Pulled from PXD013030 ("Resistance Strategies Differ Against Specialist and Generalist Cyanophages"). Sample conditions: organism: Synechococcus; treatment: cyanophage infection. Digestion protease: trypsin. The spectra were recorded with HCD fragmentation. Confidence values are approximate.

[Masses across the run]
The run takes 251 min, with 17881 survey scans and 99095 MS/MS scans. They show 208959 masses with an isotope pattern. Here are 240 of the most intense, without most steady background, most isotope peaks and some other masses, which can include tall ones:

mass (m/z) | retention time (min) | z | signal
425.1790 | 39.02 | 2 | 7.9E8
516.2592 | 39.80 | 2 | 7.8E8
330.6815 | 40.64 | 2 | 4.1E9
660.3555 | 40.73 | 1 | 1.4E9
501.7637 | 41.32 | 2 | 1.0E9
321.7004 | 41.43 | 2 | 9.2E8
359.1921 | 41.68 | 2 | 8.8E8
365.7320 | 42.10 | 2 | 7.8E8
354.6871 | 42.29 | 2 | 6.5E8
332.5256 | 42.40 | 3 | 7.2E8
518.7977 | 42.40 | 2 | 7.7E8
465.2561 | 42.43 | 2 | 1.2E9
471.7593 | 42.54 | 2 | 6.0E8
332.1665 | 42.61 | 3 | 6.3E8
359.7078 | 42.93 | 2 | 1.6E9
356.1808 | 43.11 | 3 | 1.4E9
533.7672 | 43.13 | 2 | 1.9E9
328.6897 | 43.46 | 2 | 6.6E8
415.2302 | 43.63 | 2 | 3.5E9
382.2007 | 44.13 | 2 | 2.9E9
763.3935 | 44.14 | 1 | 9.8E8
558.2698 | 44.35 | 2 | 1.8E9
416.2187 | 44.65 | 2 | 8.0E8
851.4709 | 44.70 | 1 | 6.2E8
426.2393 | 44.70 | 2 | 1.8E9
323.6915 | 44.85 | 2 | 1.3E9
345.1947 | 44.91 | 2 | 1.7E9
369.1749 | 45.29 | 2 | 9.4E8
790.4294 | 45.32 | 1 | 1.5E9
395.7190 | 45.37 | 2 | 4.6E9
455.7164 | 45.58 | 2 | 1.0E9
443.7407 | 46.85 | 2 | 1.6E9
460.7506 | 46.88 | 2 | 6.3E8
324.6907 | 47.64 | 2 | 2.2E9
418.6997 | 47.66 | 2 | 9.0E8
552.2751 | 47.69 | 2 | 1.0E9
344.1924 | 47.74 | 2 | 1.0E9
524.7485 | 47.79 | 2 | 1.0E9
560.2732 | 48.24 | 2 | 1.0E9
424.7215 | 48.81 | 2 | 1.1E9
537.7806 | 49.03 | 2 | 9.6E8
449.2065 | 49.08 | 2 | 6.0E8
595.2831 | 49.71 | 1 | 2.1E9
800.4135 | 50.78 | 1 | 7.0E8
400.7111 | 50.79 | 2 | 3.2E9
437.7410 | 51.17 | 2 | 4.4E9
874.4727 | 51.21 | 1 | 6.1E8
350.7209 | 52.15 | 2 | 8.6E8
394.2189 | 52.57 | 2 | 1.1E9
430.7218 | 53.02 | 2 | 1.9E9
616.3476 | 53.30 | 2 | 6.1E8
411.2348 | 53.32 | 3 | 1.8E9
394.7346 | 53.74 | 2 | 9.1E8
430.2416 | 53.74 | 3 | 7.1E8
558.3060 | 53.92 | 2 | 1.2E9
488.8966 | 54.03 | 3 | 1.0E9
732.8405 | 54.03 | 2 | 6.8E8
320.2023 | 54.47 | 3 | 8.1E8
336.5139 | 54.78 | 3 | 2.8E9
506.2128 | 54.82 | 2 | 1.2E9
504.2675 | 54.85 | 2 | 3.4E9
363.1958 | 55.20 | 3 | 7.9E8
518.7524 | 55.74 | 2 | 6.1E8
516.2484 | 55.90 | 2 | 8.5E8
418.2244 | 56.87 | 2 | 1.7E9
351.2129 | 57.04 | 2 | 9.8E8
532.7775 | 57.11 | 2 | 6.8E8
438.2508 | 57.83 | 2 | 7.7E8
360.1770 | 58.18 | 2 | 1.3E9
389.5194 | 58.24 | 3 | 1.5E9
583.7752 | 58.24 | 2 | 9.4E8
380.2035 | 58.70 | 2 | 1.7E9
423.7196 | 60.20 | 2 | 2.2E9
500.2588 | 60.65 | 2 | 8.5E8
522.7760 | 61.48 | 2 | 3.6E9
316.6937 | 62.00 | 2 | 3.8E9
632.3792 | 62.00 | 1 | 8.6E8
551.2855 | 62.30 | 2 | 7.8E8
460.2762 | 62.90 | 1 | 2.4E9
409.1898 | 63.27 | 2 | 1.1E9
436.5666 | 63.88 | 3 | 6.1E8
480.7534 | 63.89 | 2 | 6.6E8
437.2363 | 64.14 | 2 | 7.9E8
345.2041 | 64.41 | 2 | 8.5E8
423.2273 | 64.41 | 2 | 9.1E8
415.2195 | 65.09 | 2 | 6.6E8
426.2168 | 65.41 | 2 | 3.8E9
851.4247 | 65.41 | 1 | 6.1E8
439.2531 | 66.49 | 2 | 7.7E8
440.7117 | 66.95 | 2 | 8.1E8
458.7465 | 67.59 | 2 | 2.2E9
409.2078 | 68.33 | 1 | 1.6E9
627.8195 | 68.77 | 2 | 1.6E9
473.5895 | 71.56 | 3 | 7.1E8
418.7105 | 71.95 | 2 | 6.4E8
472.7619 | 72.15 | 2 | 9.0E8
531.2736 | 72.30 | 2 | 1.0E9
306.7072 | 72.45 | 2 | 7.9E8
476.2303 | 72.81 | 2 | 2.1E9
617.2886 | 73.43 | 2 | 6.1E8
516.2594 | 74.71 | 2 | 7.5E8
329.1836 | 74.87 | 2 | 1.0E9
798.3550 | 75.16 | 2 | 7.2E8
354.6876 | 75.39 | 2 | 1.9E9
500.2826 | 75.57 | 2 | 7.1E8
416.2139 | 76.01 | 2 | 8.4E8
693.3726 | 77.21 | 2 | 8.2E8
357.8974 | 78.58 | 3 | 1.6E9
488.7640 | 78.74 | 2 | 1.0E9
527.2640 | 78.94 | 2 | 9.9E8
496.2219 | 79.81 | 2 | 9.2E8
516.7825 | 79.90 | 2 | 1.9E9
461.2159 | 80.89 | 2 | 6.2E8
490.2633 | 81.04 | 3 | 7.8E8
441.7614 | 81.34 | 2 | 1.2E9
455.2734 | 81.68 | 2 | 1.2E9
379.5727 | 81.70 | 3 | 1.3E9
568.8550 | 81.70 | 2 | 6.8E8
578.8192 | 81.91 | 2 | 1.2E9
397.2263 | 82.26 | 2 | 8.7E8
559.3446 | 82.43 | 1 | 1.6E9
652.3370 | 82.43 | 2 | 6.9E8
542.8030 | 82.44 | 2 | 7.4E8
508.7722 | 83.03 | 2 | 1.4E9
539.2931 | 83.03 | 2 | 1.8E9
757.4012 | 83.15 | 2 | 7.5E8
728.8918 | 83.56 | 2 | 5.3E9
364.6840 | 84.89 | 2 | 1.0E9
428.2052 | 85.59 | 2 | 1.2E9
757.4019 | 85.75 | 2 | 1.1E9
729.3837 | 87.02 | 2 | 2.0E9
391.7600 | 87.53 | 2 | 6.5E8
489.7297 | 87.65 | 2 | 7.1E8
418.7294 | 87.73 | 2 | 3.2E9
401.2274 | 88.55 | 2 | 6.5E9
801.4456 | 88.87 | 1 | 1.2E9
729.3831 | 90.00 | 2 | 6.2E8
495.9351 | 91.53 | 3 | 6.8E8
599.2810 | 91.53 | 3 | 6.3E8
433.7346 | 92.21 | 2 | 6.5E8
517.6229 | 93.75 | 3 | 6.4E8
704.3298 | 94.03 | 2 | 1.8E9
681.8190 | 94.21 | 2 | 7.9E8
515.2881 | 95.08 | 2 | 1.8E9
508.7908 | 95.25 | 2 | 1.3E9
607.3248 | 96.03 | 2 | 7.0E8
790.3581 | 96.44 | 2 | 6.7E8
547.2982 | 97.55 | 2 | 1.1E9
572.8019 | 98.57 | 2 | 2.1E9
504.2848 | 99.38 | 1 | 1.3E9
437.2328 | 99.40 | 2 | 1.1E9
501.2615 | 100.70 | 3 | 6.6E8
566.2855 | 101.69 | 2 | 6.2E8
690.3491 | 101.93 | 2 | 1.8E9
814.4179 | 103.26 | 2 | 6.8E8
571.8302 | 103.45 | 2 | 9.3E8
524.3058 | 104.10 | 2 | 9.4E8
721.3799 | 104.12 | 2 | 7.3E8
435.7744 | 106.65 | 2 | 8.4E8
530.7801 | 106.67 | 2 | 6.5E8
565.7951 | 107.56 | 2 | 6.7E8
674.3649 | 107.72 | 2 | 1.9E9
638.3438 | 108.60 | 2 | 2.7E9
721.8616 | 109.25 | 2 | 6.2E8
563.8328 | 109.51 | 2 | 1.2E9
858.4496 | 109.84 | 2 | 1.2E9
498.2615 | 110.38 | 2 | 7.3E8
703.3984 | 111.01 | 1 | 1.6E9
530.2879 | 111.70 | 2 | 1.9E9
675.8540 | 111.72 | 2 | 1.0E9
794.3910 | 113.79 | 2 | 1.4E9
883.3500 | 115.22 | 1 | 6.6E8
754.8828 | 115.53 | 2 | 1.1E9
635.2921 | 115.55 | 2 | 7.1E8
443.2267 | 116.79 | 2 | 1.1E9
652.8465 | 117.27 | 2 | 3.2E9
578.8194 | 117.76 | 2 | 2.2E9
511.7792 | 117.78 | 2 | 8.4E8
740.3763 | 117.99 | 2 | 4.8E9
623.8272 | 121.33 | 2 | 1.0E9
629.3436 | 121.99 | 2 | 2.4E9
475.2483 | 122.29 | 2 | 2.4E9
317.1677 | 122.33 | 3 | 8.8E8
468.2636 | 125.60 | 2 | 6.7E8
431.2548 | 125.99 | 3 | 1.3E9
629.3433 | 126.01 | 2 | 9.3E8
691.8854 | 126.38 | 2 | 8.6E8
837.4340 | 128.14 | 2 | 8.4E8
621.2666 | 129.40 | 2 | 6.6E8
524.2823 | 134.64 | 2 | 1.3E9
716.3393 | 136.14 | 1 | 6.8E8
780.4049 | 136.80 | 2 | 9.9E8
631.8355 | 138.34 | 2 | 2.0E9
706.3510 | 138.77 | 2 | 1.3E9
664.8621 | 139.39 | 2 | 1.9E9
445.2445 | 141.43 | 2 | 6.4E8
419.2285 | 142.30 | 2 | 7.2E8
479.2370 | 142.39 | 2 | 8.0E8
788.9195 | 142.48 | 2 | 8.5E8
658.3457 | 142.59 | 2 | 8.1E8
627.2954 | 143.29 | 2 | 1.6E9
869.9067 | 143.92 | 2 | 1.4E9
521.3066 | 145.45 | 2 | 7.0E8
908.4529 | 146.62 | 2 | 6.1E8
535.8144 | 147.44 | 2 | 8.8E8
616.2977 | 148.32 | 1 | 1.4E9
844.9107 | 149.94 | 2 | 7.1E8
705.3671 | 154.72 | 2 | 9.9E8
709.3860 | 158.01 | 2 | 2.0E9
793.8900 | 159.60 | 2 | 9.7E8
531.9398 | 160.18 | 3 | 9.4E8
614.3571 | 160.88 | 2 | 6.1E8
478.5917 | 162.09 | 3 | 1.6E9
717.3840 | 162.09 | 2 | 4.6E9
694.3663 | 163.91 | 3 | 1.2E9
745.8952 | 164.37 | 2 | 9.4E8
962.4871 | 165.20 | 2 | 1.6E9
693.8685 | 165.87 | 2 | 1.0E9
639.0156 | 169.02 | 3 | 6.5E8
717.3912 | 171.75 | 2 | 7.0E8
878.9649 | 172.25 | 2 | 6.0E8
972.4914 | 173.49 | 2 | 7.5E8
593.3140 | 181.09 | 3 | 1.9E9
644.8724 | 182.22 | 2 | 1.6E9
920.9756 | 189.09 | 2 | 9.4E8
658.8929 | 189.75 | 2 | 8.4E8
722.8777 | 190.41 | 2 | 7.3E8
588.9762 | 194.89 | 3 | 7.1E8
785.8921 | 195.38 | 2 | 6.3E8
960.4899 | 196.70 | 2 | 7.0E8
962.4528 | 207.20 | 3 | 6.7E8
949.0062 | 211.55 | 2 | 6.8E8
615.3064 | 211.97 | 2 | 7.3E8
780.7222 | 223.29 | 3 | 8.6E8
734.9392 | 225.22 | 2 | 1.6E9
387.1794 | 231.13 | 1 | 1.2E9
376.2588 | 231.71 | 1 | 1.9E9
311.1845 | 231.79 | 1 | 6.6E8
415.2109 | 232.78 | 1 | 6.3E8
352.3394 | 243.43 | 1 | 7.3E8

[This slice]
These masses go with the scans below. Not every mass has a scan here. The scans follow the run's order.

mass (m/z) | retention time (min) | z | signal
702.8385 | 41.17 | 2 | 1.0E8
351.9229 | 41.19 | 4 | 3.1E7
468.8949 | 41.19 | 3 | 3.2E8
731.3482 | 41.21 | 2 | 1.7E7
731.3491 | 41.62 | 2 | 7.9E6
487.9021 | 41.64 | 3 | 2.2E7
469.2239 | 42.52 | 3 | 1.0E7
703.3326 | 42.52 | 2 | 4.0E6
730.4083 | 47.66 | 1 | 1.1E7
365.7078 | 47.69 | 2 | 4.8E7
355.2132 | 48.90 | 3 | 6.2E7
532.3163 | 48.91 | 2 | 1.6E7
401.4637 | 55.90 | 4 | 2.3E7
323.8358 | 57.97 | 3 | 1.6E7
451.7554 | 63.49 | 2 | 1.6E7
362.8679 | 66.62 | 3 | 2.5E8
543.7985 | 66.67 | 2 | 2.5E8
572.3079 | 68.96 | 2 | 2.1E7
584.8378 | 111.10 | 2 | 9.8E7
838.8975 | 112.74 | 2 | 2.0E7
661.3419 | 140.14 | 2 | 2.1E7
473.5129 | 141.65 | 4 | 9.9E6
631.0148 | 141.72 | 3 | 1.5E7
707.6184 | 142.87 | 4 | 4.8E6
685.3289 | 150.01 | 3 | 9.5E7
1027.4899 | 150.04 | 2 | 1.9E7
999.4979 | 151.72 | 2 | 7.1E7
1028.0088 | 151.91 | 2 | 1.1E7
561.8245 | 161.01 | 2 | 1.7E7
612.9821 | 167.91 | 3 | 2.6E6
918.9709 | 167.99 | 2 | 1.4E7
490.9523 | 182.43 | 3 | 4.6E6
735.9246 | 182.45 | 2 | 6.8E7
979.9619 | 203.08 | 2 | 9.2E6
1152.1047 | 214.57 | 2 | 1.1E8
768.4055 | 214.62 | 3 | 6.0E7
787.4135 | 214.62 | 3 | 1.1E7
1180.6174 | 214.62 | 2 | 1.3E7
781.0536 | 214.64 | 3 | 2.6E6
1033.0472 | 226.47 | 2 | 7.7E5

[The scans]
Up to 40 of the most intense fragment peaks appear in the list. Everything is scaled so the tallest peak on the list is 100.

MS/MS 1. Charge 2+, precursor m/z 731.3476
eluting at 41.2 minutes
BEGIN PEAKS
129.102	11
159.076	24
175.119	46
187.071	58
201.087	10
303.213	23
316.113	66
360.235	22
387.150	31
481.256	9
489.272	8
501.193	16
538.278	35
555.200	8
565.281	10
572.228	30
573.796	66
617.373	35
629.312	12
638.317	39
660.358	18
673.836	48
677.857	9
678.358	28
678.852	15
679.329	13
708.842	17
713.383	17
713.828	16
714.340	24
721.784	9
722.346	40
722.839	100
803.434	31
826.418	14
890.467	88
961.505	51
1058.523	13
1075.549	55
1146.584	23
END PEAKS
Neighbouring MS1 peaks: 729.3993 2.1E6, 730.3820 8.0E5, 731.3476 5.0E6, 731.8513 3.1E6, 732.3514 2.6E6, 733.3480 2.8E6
Putative IDs:
#1 DAEANASADKEK[+57.0215]R (low, 50%)
#2 DAEANASADKE[+57.0215]KR (very low, 15%)
#3 DAEANASADK[+57.0215]EKR (very low, 5%)
What each peak is (best match): 722.839 (p-NH3++), 890.467 (y7+), 573.796 (y10++), 316.113 (b3+), 187.071 (b2+), 1075.549 (y9+), 961.505 (y8+), 673.836 (y12++), 175.119 (y1+), 722.346 (p-H2O++), 638.317 (y11++), 617.373 (y4+), 538.278 (y9++), 387.150 (b4+), 803.434 (y6+), 572.228 (b6+), 159.076 (a2+), 1146.584 (y10+), 360.235 (y2+), 501.193 (b5+), 1058.523 (y9-NH3+), 629.312 (y11-H2O++), 201.087 (int AE), 565.281 (y10-NH3++), 481.256 (y8++), 489.272 (y3+), 555.200 (b6-NH3+)

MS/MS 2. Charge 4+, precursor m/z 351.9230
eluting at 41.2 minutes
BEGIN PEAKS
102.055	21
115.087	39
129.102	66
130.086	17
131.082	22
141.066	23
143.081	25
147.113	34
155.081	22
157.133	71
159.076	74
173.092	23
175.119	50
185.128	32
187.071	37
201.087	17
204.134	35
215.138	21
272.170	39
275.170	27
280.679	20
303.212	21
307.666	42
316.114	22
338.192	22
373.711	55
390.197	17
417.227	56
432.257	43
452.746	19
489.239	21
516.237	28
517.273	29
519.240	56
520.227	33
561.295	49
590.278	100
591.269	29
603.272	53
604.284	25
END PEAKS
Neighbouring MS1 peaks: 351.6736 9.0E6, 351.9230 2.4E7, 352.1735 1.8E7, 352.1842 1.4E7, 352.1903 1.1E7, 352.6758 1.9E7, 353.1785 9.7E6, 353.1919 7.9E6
Putative IDs:
#1 DAEANASADKEKR (very high, 99%)
What each peak is: 159.076 (a2+), 417.227 (y7++), 373.711 (y6++), 175.119 (y1+), 432.257 (y3+), 187.071 (b2+), 338.192 (y5++), 316.114 (b3+), 102.055 (immonium E), 303.212 (y2+), 280.679 (y4++), 452.746 (y8++)

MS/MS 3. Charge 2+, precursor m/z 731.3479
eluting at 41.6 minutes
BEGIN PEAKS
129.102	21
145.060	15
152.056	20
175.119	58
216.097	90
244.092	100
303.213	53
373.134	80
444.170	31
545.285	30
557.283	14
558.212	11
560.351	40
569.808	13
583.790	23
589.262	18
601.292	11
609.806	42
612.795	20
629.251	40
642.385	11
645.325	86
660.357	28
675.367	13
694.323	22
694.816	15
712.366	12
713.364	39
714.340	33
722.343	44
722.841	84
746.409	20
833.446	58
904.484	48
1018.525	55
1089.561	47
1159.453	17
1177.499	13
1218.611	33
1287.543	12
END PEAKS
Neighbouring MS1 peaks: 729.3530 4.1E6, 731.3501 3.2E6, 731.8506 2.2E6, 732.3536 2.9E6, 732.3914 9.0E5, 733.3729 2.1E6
Compared with scan 2, this peptide measures about 57.02 Da heavier. The peaks in common include that scan's y1+ and y2+. Moved by the same mass: that scan's b2+ to 244.092, b3+ to 373.134.
Putative IDs:
#1 [+57.0215]-DAEANASADKEKR (high, 85%)
What each peak is: 244.092 (b2+), 216.097 (a2+), 645.325 (y12++), 722.841 (p-NH3++), 373.134 (b3+), 175.119 (y1+), 833.446 (y7+), 1018.525 (y9+), 303.213 (y2+), 904.484 (y8+), 1089.561 (y10+), 722.343 (p-H2O++), 609.806 (y11++), 629.251 (b6+), 560.351 (y4+), 1218.611 (y11+), 444.170 (b4+), 545.285 (y10++), 746.409 (y6+), 145.060 (a1+), 601.292 (y11-NH3++), 558.212 (b5+)

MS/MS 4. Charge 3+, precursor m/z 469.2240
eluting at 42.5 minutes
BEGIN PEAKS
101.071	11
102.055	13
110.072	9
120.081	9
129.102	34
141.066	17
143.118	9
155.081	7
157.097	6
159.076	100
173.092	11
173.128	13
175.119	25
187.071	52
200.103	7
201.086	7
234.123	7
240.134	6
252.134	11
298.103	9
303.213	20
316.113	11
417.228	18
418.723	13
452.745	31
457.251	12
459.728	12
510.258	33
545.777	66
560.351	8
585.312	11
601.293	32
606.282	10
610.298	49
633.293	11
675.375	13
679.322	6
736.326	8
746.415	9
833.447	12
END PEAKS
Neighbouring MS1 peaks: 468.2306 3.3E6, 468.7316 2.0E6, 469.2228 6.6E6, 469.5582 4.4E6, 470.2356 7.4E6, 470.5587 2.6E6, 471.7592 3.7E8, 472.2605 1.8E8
Compared with scan 2, this peptide measures about 0.99 Da heavier. Shared peaks include that scan's b2+, b3+, y1+, y2+, y7++ and y8++.
Putative IDs:
#1 DAEAN[+0.9840]ASADKEKR (very high, 99%)
What each peak is: 159.076 (a2+), 545.777 (y10++), 187.071 (b2+), 610.298 (y11++), 510.258 (y9++), 601.293 (y11-H2O++), 452.745 (y8++), 175.119 (y1+), 303.213 (y2+), 417.228 (y7++), 102.055 (immonium E), 675.375 (y5+), 833.447 (y7+), 316.113 (b3+), 173.092 (int AE-CO), 746.415 (y6+), 298.103 (b3-H2O+), 560.351 (y4+), 201.086 (int AE)

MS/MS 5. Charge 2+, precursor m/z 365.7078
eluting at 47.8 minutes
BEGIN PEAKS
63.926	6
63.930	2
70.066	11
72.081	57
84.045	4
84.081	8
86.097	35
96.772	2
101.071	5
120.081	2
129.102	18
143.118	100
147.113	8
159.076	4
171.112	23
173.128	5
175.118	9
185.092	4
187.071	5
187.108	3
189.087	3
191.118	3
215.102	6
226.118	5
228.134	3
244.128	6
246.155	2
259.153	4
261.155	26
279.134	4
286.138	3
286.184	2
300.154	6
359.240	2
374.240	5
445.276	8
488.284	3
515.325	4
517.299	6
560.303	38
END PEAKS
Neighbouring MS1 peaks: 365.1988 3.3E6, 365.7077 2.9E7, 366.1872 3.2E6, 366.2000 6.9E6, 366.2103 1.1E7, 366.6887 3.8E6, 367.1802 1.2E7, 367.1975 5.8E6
Putative IDs:
#1 AVDAINK (very high, 98%)
What each peak is: 143.118 (a2+), 72.081 (immonium V), 560.303 (y5+), 86.097 (immonium L/I), 261.155 (y2+), 171.112 (b2+), 129.102 (y1-H2O+), 84.081 (immonium K-NH3), 445.276 (y4+), 147.113 (y1+), 215.102 (int VD), 300.154 (int DAI), 244.128 (y2-NH3+), 374.240 (y3+), 187.071 (int DA), 159.076 (int DA-CO), 228.134 (int IN), 286.138 (b3+), 187.108 (int VD-CO)

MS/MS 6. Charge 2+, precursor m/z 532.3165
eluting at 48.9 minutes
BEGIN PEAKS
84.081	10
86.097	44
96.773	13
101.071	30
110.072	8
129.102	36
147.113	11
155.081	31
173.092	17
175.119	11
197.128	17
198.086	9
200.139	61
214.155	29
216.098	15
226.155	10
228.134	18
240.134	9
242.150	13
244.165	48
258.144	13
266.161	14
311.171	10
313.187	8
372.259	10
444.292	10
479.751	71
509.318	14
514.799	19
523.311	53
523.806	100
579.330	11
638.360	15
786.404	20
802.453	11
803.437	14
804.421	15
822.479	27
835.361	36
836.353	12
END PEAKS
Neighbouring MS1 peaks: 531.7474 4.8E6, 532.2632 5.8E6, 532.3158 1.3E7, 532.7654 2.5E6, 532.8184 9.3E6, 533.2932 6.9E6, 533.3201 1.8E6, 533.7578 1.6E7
Putative IDs:
#1 QLALEHKPK (very high, 99%)
What each peak is: 523.806 (p-NH3++), 523.311 (p-H2O++), 244.165 (y2+), 86.097 (immonium L/I), 129.102 (y1-H2O+), 101.071 (a1+), 214.155 (a2+), 822.479 (y7+), 638.360 (y5+), 509.318 (y4+), 266.161 (int HK), 803.437 (b7-NH3+), 242.150 (b2+), 147.113 (y1+), 802.453 (b7-H2O+), 311.171 (y5-NH3++), 226.155 (y2-H2O+), 84.081 (immonium K-NH3), 372.259 (y3+), 110.072 (immonium H), 313.187 (b3+)

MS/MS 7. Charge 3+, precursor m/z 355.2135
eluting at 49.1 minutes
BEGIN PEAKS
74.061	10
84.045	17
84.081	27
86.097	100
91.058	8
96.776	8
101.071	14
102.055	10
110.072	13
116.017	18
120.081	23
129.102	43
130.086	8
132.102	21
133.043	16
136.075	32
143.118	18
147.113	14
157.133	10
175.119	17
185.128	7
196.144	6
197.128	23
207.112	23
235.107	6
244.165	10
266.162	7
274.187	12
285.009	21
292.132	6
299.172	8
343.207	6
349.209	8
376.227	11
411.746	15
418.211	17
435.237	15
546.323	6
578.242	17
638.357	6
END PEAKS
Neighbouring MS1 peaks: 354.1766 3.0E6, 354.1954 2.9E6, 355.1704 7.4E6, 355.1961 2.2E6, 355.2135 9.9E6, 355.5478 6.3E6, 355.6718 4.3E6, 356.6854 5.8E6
The same neutral mass as scan 6, at another charge and at about the same time. Recurring here: that scan's y1+, y2+ and y5+.
Putative IDs:
#1 QLALEHKPK (very high, 99%)
What each peak is: 86.097 (immonium L/I), 129.102 (y1-H2O+), 84.081 (immonium K-NH3), 84.045 (immonium E-H2O), 411.746 (y7++), 147.113 (y1+), 101.071 (a1+), 110.072 (immonium H), 376.227 (y6++), 102.055 (immonium E), 244.165 (y2+), 74.061 (y1++), 349.209 (p-H2O+++), 130.086 (y1-NH3+), 638.357 (y5+)

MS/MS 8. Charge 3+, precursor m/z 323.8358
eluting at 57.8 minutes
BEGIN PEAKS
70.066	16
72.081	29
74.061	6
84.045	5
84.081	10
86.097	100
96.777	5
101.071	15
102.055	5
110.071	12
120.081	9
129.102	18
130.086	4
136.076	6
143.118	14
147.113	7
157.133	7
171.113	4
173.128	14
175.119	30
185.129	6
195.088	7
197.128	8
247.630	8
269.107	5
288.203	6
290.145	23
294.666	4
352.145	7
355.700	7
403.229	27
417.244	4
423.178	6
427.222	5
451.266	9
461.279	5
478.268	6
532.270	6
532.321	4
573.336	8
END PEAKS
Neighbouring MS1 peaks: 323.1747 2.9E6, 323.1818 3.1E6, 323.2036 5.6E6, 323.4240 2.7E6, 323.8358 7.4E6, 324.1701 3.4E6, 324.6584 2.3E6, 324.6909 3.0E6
Putative IDs:
#1 [+57.0215]-AMHAVIDR (moderate, 65%)
#2 AM[+57.0215]HAVIDR (very low, 5%)
What each peak is (best match): 86.097 (immonium L/I), 175.119 (y1+), 72.081 (immonium V), 403.229 (y3+), 290.145 (y2+), 101.071 (a1+), 143.118 (int AV-CO), 110.071 (immonium H), 573.336 (y5+), 355.700 (y6++), 269.107 (int MH), 171.113 (int AV)

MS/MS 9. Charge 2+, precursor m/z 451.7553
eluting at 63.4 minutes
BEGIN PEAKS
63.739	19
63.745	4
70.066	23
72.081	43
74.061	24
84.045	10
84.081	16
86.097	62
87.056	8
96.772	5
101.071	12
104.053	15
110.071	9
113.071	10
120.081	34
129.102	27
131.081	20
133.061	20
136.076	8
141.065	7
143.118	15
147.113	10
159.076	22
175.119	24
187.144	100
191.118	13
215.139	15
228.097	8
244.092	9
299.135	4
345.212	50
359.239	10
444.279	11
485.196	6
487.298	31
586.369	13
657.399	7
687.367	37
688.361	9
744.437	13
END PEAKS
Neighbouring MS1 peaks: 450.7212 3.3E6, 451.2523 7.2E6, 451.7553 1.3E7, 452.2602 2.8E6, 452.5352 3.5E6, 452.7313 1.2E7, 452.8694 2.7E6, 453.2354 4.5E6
Putative IDs:
#1 GTSAVQAIR (very high, 99%)
What each peak is: 86.097 (immonium L/I), 72.081 (immonium V), 487.298 (y4+), 175.119 (y1+), 74.061 (immonium T), 159.076 (b2+), 131.081 (a2+), 586.369 (y5+), 744.437 (y7+), 101.071 (immonium Q), 359.239 (y3+), 84.045 (immonium Q-NH3), 228.097 (b3-H2O+), 141.065 (b2-H2O+), 657.399 (y6+), 299.135 (b4-H2O+)

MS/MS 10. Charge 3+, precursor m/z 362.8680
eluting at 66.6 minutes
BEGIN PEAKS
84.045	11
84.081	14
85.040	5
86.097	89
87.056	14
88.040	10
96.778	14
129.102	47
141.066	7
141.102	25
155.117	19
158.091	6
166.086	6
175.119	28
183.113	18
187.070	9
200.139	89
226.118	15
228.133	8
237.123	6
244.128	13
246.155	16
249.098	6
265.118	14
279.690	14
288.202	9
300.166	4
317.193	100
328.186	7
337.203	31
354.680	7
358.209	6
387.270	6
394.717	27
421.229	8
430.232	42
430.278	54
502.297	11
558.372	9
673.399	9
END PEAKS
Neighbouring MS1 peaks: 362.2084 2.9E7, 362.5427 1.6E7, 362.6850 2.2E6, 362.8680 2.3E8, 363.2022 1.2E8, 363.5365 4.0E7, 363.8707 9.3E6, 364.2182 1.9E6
Putative IDs:
#1 NIADDKIAAR (very high, 99%)
What each peak is: 317.193 (y3+), 200.139 (a2+), 86.097 (immonium L/I), 430.278 (y4+), 430.232 (y8++), 337.203 (y6++), 175.119 (y1+), 394.717 (y7++), 246.155 (y2+), 84.081 (immonium K-NH3), 279.690 (y5++), 87.056 (a1+), 244.128 (int DK), 88.040 (immonium D), 187.070 (int AD), 673.399 (y6+), 558.372 (y5+), 421.229 (b8++), 228.133 (b2+), 158.091 (y1-NH3+), 300.166 (y3-NH3+)

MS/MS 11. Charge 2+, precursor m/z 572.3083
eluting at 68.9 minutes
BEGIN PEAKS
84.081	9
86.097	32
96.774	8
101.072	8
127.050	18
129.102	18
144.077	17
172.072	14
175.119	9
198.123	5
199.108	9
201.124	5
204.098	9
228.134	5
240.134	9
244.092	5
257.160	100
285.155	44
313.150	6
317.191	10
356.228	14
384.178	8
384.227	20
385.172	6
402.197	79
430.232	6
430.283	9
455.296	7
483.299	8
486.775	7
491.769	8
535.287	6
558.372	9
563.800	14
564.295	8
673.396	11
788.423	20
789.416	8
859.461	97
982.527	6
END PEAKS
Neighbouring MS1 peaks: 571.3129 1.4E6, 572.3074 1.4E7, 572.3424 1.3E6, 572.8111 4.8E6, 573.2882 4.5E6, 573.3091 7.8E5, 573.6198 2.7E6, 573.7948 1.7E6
Relative to scan 10, the neutral mass is about 57.02 Da heavier. The peaks in common include that scan's y1+, y3+, y4+, y5+, y6+ and y8++. Shifted by that mass: scan 10's b2+ to 285.155.
Putative IDs:
#1 [+57.0215]-NIADDKIAAR (high, 85%)
What each peak is: 257.160 (a2+), 859.461 (y8+), 285.155 (b2+), 86.097 (immonium L/I), 788.423 (y7+), 144.077 (a1+), 563.800 (p-NH3++), 172.072 (b1+), 673.396 (y6+), 317.191 (y3+), 558.372 (y5+), 84.081 (immonium K-NH3), 175.119 (y1+), 430.283 (y4+), 486.775 (y9++), 430.232 (y8++)

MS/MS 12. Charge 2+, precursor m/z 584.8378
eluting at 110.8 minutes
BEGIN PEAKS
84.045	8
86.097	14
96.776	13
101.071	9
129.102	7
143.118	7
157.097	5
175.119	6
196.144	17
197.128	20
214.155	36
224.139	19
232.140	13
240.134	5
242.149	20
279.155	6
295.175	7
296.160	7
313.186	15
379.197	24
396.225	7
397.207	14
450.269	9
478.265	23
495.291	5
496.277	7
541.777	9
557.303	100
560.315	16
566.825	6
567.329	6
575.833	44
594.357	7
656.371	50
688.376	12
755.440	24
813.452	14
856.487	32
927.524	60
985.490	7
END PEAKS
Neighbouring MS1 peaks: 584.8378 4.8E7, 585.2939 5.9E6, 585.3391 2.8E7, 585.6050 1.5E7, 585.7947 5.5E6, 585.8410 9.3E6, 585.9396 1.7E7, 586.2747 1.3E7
Putative IDs:
#1 QLATVVPVEGR (very high, 99%)
What each peak is: 557.303 (y5+), 927.524 (y9+), 656.371 (y6+), 575.833 (p-H2O++), 214.155 (a2+), 856.487 (y8+), 755.440 (y7+), 197.128 (int VP), 242.149 (b2+), 224.139 (b2-H2O+), 313.186 (b3+), 86.097 (immonium L/I), 397.207 (b4-NH3+), 232.140 (y2+), 101.071 (a1+), 84.045 (immonium E-H2O), 396.225 (b4-H2O+), 496.277 (b5-NH3+), 295.175 (b3-H2O+), 296.160 (b3-NH3+), 594.357 (b6-H2O+), 175.119 (y1+), 279.155 (y5++), 495.291 (b5-H2O+)

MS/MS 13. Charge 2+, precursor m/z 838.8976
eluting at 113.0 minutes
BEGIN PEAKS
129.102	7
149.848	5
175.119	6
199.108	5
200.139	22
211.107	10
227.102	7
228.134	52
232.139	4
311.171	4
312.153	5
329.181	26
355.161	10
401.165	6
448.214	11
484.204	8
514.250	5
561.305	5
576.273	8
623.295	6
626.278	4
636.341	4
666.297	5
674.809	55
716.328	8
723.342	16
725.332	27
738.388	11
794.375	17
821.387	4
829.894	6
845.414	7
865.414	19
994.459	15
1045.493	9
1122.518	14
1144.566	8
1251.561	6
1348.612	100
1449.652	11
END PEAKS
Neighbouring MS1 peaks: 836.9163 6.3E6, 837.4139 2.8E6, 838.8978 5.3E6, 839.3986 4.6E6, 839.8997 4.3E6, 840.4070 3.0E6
Putative IDs:
#1 NLTPEQEAAFQSEGR (very high, 99%)
What each peak is: 1348.612 (y12+), 674.809 (y12++), 228.134 (b2+), 725.332 (y13++), 329.181 (b3+), 200.139 (a2+), 865.414 (y8+), 794.375 (y7+), 723.342 (y6+), 994.459 (y9+), 1122.518 (y10+), 448.214 (y4+), 1449.652 (y13+), 355.161 (int PEQ), 211.107 (b2-NH3+), 576.273 (y5+), 716.328 (y13-H2O++), 484.204 (int PEQE), 227.102 (int PE), 1251.561 (y11+), 829.894 (p-H2O++), 175.119 (y1+), 312.153 (b3-NH3+), 199.108 (int TP), 311.171 (b3-H2O+), 232.139 (y2+), 626.278 (y11++)

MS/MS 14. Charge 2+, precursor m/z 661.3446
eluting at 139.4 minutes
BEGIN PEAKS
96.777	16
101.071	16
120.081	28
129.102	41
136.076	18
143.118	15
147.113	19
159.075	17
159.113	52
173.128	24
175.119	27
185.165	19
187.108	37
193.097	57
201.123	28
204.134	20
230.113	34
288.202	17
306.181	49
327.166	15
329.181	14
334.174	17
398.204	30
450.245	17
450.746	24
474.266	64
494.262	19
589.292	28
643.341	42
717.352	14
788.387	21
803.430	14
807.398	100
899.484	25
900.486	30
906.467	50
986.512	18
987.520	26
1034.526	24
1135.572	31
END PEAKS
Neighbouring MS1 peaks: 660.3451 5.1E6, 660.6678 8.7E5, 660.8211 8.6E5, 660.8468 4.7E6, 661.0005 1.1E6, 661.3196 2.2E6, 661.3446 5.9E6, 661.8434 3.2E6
Putative IDs:
#1 SVTGAVFADGELR (high, 90%)
What each peak is: 807.398 (y7+), 474.266 (y4+), 159.113 (a2+), 906.467 (y8+), 187.108 (b2+), 230.113 (int TGA), 1135.572 (y11+), 398.204 (b5-H2O+), 120.081 (immonium F), 201.123 (int VT), 589.292 (y5+), 175.119 (y1+), 1034.526 (y10+), 173.128 (int VT-CO), 288.202 (y2+), 159.075 (int TG), 327.166 (b4-H2O+), 329.181 (int VTGA)

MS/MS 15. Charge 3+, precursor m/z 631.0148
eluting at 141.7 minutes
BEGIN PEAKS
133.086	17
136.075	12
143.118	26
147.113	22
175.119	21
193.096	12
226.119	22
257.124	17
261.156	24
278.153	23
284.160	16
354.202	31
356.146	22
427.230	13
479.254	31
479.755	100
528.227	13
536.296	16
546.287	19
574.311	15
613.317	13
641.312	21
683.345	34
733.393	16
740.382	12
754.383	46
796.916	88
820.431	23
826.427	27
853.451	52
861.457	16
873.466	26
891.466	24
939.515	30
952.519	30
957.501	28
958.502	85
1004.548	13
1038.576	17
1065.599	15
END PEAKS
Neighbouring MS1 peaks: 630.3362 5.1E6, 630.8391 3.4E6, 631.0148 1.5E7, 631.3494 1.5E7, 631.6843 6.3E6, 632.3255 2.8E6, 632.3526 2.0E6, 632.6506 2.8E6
Putative IDs:
#1 GLKPEETALVVAHDAVNK (very high, 99%)
What each peak is: 796.916 (y15++), 853.451 (y8+), 754.383 (y7+), 683.345 (y6+), 952.519 (y9+), 939.515 (b9+), 826.427 (b8+), 143.118 (a2+), 261.156 (y2+), 356.146 (int PEE), 147.113 (y1+), 641.312 (int PEETAL), 546.287 (y5+), 1038.576 (b10+), 574.311 (y16+++), 1065.599 (y10+), 528.227 (int PEETA), 427.230 (y8++)

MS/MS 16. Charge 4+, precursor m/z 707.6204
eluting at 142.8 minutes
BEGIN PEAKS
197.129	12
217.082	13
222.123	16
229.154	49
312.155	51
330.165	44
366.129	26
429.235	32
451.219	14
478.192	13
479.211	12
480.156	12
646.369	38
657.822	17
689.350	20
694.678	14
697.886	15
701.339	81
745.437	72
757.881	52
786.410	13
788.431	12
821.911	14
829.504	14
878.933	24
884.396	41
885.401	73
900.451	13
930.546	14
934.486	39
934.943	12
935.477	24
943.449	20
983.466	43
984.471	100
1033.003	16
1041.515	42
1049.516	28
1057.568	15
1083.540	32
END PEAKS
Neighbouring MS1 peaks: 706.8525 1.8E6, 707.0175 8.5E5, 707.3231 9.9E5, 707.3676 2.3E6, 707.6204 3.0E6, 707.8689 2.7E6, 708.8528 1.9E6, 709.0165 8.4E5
Putative IDs:
#1 YRVNLVPVENQLSSGQPVEEEQRR picked at isotope +1 (high, 90%)
What each peak is: 984.471 (y17-NH3++), 701.339 (y12++), 745.437 (b6+), 757.881 (y13++), 1041.515 (y18++), 646.369 (b5+), 878.933 (y15++), 943.449 (y16++), 657.822 (y11++), 1033.003 (y18-NH3++), 821.911 (y14++), 694.678 (y18+++), 934.943 (y16-NH3++), 197.129 (int VP)

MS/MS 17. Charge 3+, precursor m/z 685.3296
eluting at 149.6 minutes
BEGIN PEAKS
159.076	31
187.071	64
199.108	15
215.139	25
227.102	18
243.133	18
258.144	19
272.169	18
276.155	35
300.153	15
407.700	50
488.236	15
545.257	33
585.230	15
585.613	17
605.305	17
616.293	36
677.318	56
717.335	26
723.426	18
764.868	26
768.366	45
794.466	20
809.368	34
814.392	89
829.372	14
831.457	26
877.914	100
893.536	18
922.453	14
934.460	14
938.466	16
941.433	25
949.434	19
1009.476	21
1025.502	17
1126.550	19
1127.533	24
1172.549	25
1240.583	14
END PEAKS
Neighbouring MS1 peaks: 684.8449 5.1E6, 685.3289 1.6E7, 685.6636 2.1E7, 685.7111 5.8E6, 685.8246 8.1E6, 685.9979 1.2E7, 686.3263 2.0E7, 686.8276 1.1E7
Putative IDs:
#1 GELPEGWDKDLPTAGPDEK (very high, 99%)
What each peak is: 877.914 (y16++), 814.392 (y8+), 187.071 (b2+), 407.700 (y8++), 616.293 (y6+), 276.155 (y2+), 545.257 (y5+), 159.076 (a2+), 717.335 (y7+), 764.868 (y14++), 215.139 (int EL-CO), 258.144 (y2-H2O+), 227.102 (int PE), 243.133 (int EL), 585.613 (y16+++), 488.236 (y4+), 585.230 (int PEGWD), 300.153 (b3+), 199.108 (int PT), 1240.583 (b11+), 934.460 (y17++)

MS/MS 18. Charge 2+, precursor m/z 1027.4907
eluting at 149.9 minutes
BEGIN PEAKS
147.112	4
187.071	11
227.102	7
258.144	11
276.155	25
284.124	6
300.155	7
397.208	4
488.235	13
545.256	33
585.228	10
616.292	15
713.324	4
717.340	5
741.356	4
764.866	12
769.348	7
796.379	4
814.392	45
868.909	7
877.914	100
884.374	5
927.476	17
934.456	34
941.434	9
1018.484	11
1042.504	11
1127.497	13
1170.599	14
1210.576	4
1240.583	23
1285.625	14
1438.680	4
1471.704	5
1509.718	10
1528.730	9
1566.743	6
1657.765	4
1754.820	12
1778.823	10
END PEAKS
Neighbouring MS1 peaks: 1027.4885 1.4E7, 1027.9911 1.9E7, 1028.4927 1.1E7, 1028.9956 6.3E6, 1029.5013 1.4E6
Same neutral mass as scan 17, at another charge and at about the same time. The peaks in common include that scan's y4+, y5+, y6+, y7+, y8+, y14++, y16++ and y17++.
Putative IDs:
#1 GELPEGWDKDLPTAGPDEK (very high, 99%)
What each peak is: 877.914 (y16++), 814.392 (y8+), 934.456 (y17++), 545.256 (y5+), 276.155 (y2+), 1240.583 (b11+), 927.476 (y9+), 616.292 (y6+), 1285.625 (y12+), 1170.599 (y11+), 1127.497 (b10+), 488.235 (y4+), 1754.820 (y16+), 764.866 (y14++), 258.144 (y2-H2O+), 187.071 (b2+), 1018.484 (p-H2O++), 1042.504 (y10+), 585.228 (int PEGWD), 1509.718 (b14+), 1778.823 (b17+), 1528.730 (y14+), 227.102 (int PE), 769.348 (b7+), 300.155 (b3+), 868.909 (y16-H2O++), 1566.743 (b15+), 284.124 (int PEG), 1471.704 (y13+), 717.340 (y7+), 884.374 (b8+), 1438.680 (b13+), 713.324 (int PEGWDK), 1657.765 (y15+), 741.356 (a7+), 397.208 (b4+), 796.379 (y8-H2O+), 147.112 (y1+)

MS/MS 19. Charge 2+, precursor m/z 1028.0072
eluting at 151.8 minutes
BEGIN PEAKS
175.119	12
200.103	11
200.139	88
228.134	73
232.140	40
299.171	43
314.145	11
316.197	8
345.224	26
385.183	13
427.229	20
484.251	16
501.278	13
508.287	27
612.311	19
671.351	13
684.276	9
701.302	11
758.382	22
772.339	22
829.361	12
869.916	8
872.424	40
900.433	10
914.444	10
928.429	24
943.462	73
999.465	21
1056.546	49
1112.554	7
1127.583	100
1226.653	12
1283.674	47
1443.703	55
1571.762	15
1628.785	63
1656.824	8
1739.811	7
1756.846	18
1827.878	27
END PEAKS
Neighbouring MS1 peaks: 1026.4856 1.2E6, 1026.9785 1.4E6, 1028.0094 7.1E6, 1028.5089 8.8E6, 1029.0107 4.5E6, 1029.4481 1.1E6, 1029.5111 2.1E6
Putative IDs:
#1 [+57.0215]-AVAQGQC[+57.0215]GVALANSYYLGR (moderate, 70%)
What each peak is: 1127.583 (y10+), 200.139 (a2+), 228.134 (b2+), 943.462 (y8+), 1628.785 (y15+), 1443.703 (y13+), 1056.546 (y9+), 1283.674 (y12+), 299.171 (b3+), 232.140 (y2+), 872.424 (y7+), 508.287 (y4+), 1827.878 (y17+), 345.224 (y3+), 928.429 (b9+), 758.382 (y6+), 772.339 (b7+), 999.465 (b10+), 427.229 (b4+), 612.311 (b6+), 1756.846 (y16+), 484.251 (b5+), 1571.762 (y14+), 671.351 (y5+), 385.183 (int AQGQ), 1226.653 (y11+), 175.119 (y1+), 829.361 (b8+), 200.103 (int AQ), 314.145 (int QGQ), 914.444 (y17++), 900.433 (a9+), 869.916 (y16-H2O++), 1112.554 (b11+), 1739.811 (y16-NH3+)

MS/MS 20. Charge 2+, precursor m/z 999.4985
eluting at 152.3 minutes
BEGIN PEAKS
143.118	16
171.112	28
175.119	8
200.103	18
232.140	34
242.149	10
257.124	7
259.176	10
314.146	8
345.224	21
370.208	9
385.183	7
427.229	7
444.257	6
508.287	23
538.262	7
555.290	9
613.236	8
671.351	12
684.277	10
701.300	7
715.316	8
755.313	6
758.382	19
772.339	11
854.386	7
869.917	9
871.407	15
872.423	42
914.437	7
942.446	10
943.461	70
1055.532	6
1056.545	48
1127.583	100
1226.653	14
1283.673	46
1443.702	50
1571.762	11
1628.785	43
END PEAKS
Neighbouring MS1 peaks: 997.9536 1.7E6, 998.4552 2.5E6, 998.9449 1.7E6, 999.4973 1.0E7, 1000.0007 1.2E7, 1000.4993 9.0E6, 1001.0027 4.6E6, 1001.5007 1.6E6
Putative IDs:
#1 AVAQGQC[+57.0215]GVALANSYYLGR (very high, 99%)
What each peak is: 1127.583 (y10+), 943.461 (y8+), 1443.702 (y13+), 1056.545 (y9+), 1283.673 (y12+), 1628.785 (y15+), 872.423 (y7+), 232.140 (y2+), 171.112 (b2+), 508.287 (y4+), 345.224 (y3+), 758.382 (y6+), 200.103 (int AQ), 143.118 (a2+), 871.407 (b9+), 1226.653 (y11+), 671.351 (y5+), 1571.762 (y14+), 772.339 (b8+), 242.149 (b3+), 942.446 (b10+), 370.208 (b4+), 555.290 (b6+), 869.917 (y16-H2O++), 175.119 (y1+), 314.146 (int QGQ), 715.316 (b7+), 427.229 (b5+), 385.183 (int AQGQ), 854.386 (b9-NH3+), 914.437 (y17++), 538.262 (b6-NH3+), 257.124 (int AQG), 755.313 (b8-NH3+), 1055.532 (b11+)

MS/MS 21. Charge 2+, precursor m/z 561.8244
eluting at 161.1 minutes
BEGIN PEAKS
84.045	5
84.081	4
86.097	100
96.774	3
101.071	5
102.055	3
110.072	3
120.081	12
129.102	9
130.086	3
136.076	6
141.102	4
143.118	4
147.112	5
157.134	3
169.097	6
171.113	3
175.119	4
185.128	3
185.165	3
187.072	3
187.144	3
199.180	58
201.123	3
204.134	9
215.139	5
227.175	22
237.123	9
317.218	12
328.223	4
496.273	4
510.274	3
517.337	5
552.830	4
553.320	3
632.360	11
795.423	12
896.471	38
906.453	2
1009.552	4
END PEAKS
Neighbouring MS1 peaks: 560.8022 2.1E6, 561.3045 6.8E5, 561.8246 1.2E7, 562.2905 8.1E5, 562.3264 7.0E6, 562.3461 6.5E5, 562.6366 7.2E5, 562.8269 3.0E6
Putative IDs:
#1 LLTYDSILGK (very high, 99%)
What each peak is: 86.097 (immonium L/I), 199.180 (a2+), 896.471 (y8+), 227.175 (b2+), 317.218 (y3+), 795.423 (y7+), 632.360 (y6+), 204.134 (y2+), 129.102 (y1-H2O+), 136.076 (immonium Y), 517.337 (y5+), 147.112 (y1+), 215.139 (int LT), 84.081 (immonium K-NH3), 1009.552 (y9+), 143.118 (int LG-CO), 328.223 (b3+), 496.273 (y9-H2O++), 187.144 (int LT-CO), 201.123 (int SI), 171.113 (int LG), 130.086 (y1-NH3+)

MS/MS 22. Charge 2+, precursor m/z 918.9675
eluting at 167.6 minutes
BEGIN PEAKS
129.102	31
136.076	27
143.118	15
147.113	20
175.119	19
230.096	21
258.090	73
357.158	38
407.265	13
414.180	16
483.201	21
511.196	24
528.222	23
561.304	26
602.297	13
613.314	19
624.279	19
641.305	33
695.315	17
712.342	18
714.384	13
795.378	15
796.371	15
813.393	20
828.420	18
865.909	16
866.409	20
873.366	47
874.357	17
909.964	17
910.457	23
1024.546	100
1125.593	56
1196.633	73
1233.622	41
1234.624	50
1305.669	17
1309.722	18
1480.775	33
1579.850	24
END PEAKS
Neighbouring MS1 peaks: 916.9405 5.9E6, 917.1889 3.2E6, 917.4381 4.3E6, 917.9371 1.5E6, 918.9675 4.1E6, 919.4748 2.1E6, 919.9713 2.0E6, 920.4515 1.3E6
Putative IDs:
#1 PC[+57.0215]VGNLATPVNSGYFIK (very high, 99%)
What each peak is: 1024.546 (y9+), 1196.633 (y11+), 258.090 (b2+), 1125.593 (y10+), 357.158 (b3+), 641.305 (b6+), 1480.775 (y14+), 129.102 (y1-H2O+), 136.076 (immonium Y), 511.196 (b5-NH3+), 1579.850 (y15+), 910.457 (b9+), 528.222 (b5+), 230.096 (a2+), 147.113 (y1+), 813.393 (b8+), 613.314 (a6+), 624.279 (b6-NH3+), 712.342 (b7+), 1309.722 (y12+), 828.420 (y7+), 909.964 (p-H2O++), 695.315 (b7-NH3+), 414.180 (b4+), 796.371 (b8-NH3+), 795.378 (b8-H2O+), 714.384 (y6+), 407.265 (y3+)

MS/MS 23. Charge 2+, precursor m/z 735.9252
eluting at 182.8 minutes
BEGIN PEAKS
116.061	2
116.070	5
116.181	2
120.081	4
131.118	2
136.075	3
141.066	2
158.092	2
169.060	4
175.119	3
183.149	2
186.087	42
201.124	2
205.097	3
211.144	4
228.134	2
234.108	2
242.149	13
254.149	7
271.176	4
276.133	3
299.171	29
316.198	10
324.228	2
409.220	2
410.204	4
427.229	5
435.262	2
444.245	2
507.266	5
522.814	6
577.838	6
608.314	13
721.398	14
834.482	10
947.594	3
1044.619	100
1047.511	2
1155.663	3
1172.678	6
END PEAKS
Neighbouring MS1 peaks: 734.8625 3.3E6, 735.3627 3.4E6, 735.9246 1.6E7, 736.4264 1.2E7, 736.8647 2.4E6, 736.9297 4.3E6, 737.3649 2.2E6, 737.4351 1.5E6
Putative IDs:
#1 ANLQPLLITGFQR (very high, 99%)
What each peak is: 1044.619 (y9+), 186.087 (b2+), 299.171 (b3+), 721.398 (y6+), 242.149 (int LQ), 608.314 (y5+), 834.482 (y7+), 1172.678 (y10+), 577.838 (y10-H2O++), 522.814 (y9++), 427.229 (b4+), 507.266 (y4+), 169.060 (b2-NH3+), 120.081 (immonium F), 271.176 (a3+), 211.144 (int PL), 410.204 (b4-NH3+), 276.133 (int FQ), 175.119 (y1+), 205.097 (int GF), 228.134 (int NL), 183.149 (int PL-CO), 324.228 (int PLL), 409.220 (b4-H2O+), 158.092 (a2+)

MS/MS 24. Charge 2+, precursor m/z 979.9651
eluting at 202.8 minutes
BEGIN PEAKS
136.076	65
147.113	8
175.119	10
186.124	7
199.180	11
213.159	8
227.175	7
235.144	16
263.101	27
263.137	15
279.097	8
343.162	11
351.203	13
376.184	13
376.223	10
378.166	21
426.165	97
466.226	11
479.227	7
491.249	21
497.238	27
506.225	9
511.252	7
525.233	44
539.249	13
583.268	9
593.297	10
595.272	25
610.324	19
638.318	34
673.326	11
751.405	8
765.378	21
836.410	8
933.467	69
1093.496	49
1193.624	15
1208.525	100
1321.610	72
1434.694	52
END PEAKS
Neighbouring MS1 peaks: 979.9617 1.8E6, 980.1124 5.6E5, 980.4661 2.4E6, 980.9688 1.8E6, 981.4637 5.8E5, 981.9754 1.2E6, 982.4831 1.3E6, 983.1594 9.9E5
Putative IDs:
#1 FDYVLIDC[+57.0215]PAGIEDGFK (very high, 99%)
What each peak is: 1208.525 (y11+), 426.165 (b3+), 1321.610 (y12+), 933.467 (y9+), 136.076 (immonium Y), 1434.694 (y13+), 1093.496 (y10+), 525.233 (b4+), 638.318 (b5+), 497.238 (a4+), 263.101 (b2+), 595.272 (y5+), 491.249 (int DYVL), 765.378 (y7+), 378.166 (int DYV), 610.324 (a5+), 235.144 (int YV-CO), 263.137 (int YV), 351.203 (y3+), 199.180 (int LI-CO), 466.226 (y4+), 376.223 (int YVL), 583.268 (int PAGIED), 836.410 (y8+), 279.097 (int DY), 213.159 (int VL), 147.113 (y1+), 751.405 (b6+), 227.175 (int LI)

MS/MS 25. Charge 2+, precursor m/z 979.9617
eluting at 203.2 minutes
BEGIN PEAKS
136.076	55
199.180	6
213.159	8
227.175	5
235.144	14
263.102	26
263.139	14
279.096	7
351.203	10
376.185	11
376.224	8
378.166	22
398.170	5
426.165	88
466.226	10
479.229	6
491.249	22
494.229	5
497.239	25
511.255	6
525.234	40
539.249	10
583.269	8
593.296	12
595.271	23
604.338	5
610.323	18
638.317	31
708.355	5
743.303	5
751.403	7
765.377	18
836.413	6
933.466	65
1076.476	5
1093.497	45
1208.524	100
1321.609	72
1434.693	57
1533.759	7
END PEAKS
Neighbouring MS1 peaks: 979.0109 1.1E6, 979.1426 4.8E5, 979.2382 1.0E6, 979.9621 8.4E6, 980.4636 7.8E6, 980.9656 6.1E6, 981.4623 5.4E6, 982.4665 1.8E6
Same precursor as scan 24 and at about the same time. Recurring here: that scan's y5+, y7+, y8+, y9+, y10+, y11+, y12+ and y13+.
Putative IDs:
#1 FDYVLIDC[+57.0215]PAGIEDGFK (very high, 99%)
What each peak is: 1208.524 (y11+), 426.165 (b3+), 1321.609 (y12+), 933.466 (y9+), 1434.693 (y13+), 136.076 (immonium Y), 1093.497 (y10+), 525.234 (b4+), 638.317 (b5+), 263.102 (b2+), 497.239 (a4+), 595.271 (y5+), 491.249 (int DYVL), 378.166 (int DYV), 610.323 (a5+), 765.377 (y7+), 263.139 (int YV), 235.144 (int YV-CO), 351.203 (y3+), 466.226 (y4+), 583.269 (int PAGIED), 376.224 (int YVL), 213.159 (int VL), 1533.759 (y14+), 279.096 (int DY), 751.403 (b6+), 836.413 (y8+), 199.180 (int LI-CO), 227.175 (int LI), 708.355 (y6+), 1076.476 (y10-NH3+), 398.170 (a3+)

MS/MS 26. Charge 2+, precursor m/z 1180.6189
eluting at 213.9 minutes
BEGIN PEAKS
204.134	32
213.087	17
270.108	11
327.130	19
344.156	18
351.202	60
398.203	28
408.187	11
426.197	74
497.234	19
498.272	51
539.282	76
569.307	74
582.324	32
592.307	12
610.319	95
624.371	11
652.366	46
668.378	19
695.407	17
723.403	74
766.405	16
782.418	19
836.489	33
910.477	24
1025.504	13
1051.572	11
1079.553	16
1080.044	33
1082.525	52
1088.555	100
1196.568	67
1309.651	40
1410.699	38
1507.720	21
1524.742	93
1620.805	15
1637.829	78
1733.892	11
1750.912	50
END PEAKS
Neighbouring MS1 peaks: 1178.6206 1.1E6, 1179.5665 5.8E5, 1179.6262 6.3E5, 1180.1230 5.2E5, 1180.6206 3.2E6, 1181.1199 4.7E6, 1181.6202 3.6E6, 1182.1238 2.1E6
Putative IDs: no peptide assigned

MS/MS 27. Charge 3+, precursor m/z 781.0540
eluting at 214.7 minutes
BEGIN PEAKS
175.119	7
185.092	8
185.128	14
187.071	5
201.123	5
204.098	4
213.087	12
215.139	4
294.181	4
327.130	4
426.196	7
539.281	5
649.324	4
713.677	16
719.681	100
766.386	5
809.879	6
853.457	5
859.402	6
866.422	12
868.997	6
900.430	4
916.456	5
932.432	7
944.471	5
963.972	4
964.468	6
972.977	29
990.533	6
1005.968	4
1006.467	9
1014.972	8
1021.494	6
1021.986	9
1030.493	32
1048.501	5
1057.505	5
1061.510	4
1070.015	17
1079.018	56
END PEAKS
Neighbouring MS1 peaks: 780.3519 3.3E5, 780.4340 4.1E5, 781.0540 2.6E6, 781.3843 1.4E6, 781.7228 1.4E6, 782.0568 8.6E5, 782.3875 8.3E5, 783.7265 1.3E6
Putative IDs:
#1 ALPDGGVIINTLNGDQNVAFFK plus a calcium ion in place of two protons (+37.947 Da), site not determined (low, 40%)
What each peak is: 719.681 (y20+++), 1079.018 (y20++), 1030.493 (y19++), 972.977 (y18++), 1070.015 (y20-H2O++), 185.128 (b2+), 866.422 (y15++), 213.087 (int PD), 1021.986 (y19-NH3++), 185.092 (int PD-CO), 426.196 (int PDGGV), 964.468 (y18-NH3++), 809.879 (y14++), 1021.494 (y19-H2O++), 539.281 (int PDGGVI), 944.471 (y17++), 853.457 (y7+), 963.972 (y18-H2O++), 294.181 (y2+), 327.130 (int PDGG), 215.139 (int TL)

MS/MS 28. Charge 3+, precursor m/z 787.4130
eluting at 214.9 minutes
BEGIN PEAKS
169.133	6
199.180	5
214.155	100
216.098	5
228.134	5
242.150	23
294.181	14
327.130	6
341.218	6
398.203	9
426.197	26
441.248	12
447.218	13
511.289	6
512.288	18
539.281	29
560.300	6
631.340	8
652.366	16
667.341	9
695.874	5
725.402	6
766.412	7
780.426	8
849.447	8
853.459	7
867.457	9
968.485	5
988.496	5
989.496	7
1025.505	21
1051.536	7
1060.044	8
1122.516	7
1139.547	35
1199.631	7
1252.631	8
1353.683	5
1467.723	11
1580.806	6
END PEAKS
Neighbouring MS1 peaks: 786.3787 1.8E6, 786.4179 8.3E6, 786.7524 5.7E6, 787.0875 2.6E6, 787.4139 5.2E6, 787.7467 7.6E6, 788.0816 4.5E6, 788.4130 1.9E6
Putative IDs:
#1 [+57.0215]-ALPDGGVIINTLNGDQNVAFFK (moderate, 70%)
What each peak is: 214.155 (a2+), 1139.547 (y10+), 539.281 (int PDGGVI), 426.197 (int PDGGV), 242.150 (b2+), 1025.505 (y9+), 512.288 (y4+), 294.181 (y2+), 441.248 (y3+), 1467.723 (y13+), 667.341 (b7+), 1060.044 (y20++), 1252.631 (y11+), 780.426 (b8+), 853.459 (y7+), 1122.516 (y10-NH3+), 1051.536 (y20-NH3++), 341.218 (int IIN), 1580.806 (y14+), 725.402 (y6+), 327.130 (int PDGG), 1353.683 (y12+), 216.098 (int NT), 968.485 (y8+), 228.134 (int IN)

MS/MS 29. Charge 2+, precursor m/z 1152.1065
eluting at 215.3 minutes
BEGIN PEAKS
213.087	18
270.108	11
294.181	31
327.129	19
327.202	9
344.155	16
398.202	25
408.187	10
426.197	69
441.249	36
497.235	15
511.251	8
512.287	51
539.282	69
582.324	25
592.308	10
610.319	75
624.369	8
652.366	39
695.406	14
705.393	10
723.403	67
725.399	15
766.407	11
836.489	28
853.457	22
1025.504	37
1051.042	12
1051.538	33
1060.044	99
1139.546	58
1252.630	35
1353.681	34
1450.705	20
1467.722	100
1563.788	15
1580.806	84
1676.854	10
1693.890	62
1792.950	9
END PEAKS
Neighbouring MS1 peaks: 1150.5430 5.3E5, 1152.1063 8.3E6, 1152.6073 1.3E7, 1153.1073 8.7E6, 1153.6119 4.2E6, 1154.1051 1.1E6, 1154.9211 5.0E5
Putative IDs:
#1 ALPDGGVIINTLNGDQNVAFFK (very high, 99%)
What each peak is: 1467.722 (y13+), 1060.044 (y20++), 1580.806 (y14+), 610.319 (b7+), 539.282 (int PDGGVI), 426.197 (int PDGGV), 723.403 (b8+), 1693.890 (y15+), 1139.546 (y10+), 512.287 (y4+), 1025.504 (y9+), 441.249 (y3+), 1252.630 (y11+), 1353.681 (y12+), 1051.538 (y20-NH3++), 294.181 (y2+), 836.489 (b9+), 582.324 (a7+), 853.457 (y7+), 1450.705 (y13-NH3+), 327.129 (int PDGG), 213.087 (int PD), 725.399 (y6+), 1563.788 (y14-NH3+), 695.406 (a8+), 1051.042 (y20-H2O++), 270.108 (int PDG), 1676.854 (y15-NH3+), 705.393 (b8-H2O+), 592.308 (b7-H2O+), 1792.950 (y16+), 327.202 (int GGVI), 511.251 (b6+)

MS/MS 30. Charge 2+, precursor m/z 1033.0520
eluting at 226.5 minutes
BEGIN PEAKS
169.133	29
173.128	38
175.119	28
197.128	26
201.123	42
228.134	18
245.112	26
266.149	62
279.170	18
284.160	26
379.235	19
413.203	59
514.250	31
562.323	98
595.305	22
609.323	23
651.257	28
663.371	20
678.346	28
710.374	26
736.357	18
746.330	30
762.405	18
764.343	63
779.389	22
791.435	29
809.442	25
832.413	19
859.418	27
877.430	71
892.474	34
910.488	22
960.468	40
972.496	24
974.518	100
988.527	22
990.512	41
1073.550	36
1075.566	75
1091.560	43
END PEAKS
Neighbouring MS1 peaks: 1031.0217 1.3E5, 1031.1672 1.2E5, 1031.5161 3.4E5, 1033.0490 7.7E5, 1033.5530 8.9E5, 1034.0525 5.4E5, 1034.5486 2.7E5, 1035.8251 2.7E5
Putative IDs:
#1 LDGTDYVLLTPVDTPVSLF (high, 90%)
What each peak is: 974.518 (y9+), 562.323 (y5+), 1075.566 (y10+), 877.430 (b8+), 764.343 (b7+), 266.149 (int PVS-H2O), 413.203 (int TPVD), 1091.560 (b10+), 201.123 (a2+), 990.512 (b9+), 1073.550 (b10-H2O+), 746.330 (b7-H2O+), 169.133 (int PV-CO), 859.418 (b8-H2O+), 284.160 (int PVS), 197.128 (int PV), 972.496 (b9-H2O+), 609.323 (int PVDTPV), 663.371 (y6+), 279.170 (y2+)

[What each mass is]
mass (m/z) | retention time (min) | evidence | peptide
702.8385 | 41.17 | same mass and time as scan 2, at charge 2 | DAEANASADKEKR
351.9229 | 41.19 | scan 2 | DAEANASADKEKR
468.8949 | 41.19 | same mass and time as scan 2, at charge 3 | DAEANASADKEKR
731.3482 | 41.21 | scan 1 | DAEANASADKEK[+57.0215]R (uncertain)
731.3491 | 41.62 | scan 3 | [+57.0215]-DAEANASADKEKR
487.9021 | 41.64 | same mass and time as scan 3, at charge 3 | [+57.0215]-DAEANASADKEKR
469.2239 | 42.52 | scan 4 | DAEAN[+0.9840]ASADKEKR
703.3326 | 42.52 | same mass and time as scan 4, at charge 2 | DAEAN[+0.9840]ASADKEKR
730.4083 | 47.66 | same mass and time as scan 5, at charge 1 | AVDAINK
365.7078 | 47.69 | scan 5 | AVDAINK
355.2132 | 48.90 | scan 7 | QLALEHKPK
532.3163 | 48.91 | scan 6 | QLALEHKPK
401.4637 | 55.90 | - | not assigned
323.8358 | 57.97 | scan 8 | [+57.0215]-AMHAVIDR (uncertain)
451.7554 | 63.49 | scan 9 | GTSAVQAIR
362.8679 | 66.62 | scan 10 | NIADDKIAAR
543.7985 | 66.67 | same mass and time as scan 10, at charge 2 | NIADDKIAAR
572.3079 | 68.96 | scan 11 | [+57.0215]-NIADDKIAAR
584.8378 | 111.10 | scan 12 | QLATVVPVEGR
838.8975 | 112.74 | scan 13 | NLTPEQEAAFQSEGR
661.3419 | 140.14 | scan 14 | SVTGAVFADGELR
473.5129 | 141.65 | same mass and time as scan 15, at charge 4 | GLKPEETALVVAHDAVNK
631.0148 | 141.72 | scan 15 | GLKPEETALVVAHDAVNK
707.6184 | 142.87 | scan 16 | YRVNLVPVENQLSSGQPVEEEQRR picked at isotope +1
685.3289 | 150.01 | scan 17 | GELPEGWDKDLPTAGPDEK
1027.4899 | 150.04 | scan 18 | GELPEGWDKDLPTAGPDEK
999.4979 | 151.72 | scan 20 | AVAQGQC[+57.0215]GVALANSYYLGR
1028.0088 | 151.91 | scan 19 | [+57.0215]-AVAQGQC[+57.0215]GVALANSYYLGR (uncertain)
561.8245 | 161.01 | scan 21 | LLTYDSILGK
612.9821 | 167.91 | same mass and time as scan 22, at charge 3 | PC[+57.0215]VGNLATPVNSGYFIK
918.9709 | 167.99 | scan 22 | PC[+57.0215]VGNLATPVNSGYFIK
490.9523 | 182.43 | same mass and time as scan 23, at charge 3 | ANLQPLLITGFQR
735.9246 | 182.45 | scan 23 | ANLQPLLITGFQR
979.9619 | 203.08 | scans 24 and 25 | FDYVLIDC[+57.0215]PAGIEDGFK
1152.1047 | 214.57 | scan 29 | ALPDGGVIINTLNGDQNVAFFK
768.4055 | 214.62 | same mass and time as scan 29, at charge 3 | ALPDGGVIINTLNGDQNVAFFK
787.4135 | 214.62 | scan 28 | [+57.0215]-ALPDGGVIINTLNGDQNVAFFK (uncertain)
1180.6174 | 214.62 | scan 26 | not assigned
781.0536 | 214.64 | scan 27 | ALPDGGVIINTLNGDQNVAFFK and a calcium ion in place of two protons (+37.947 Da), position not fixed by the fragments (only a guess)
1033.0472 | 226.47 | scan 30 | LDGTDYVLLTPVDTPVSLF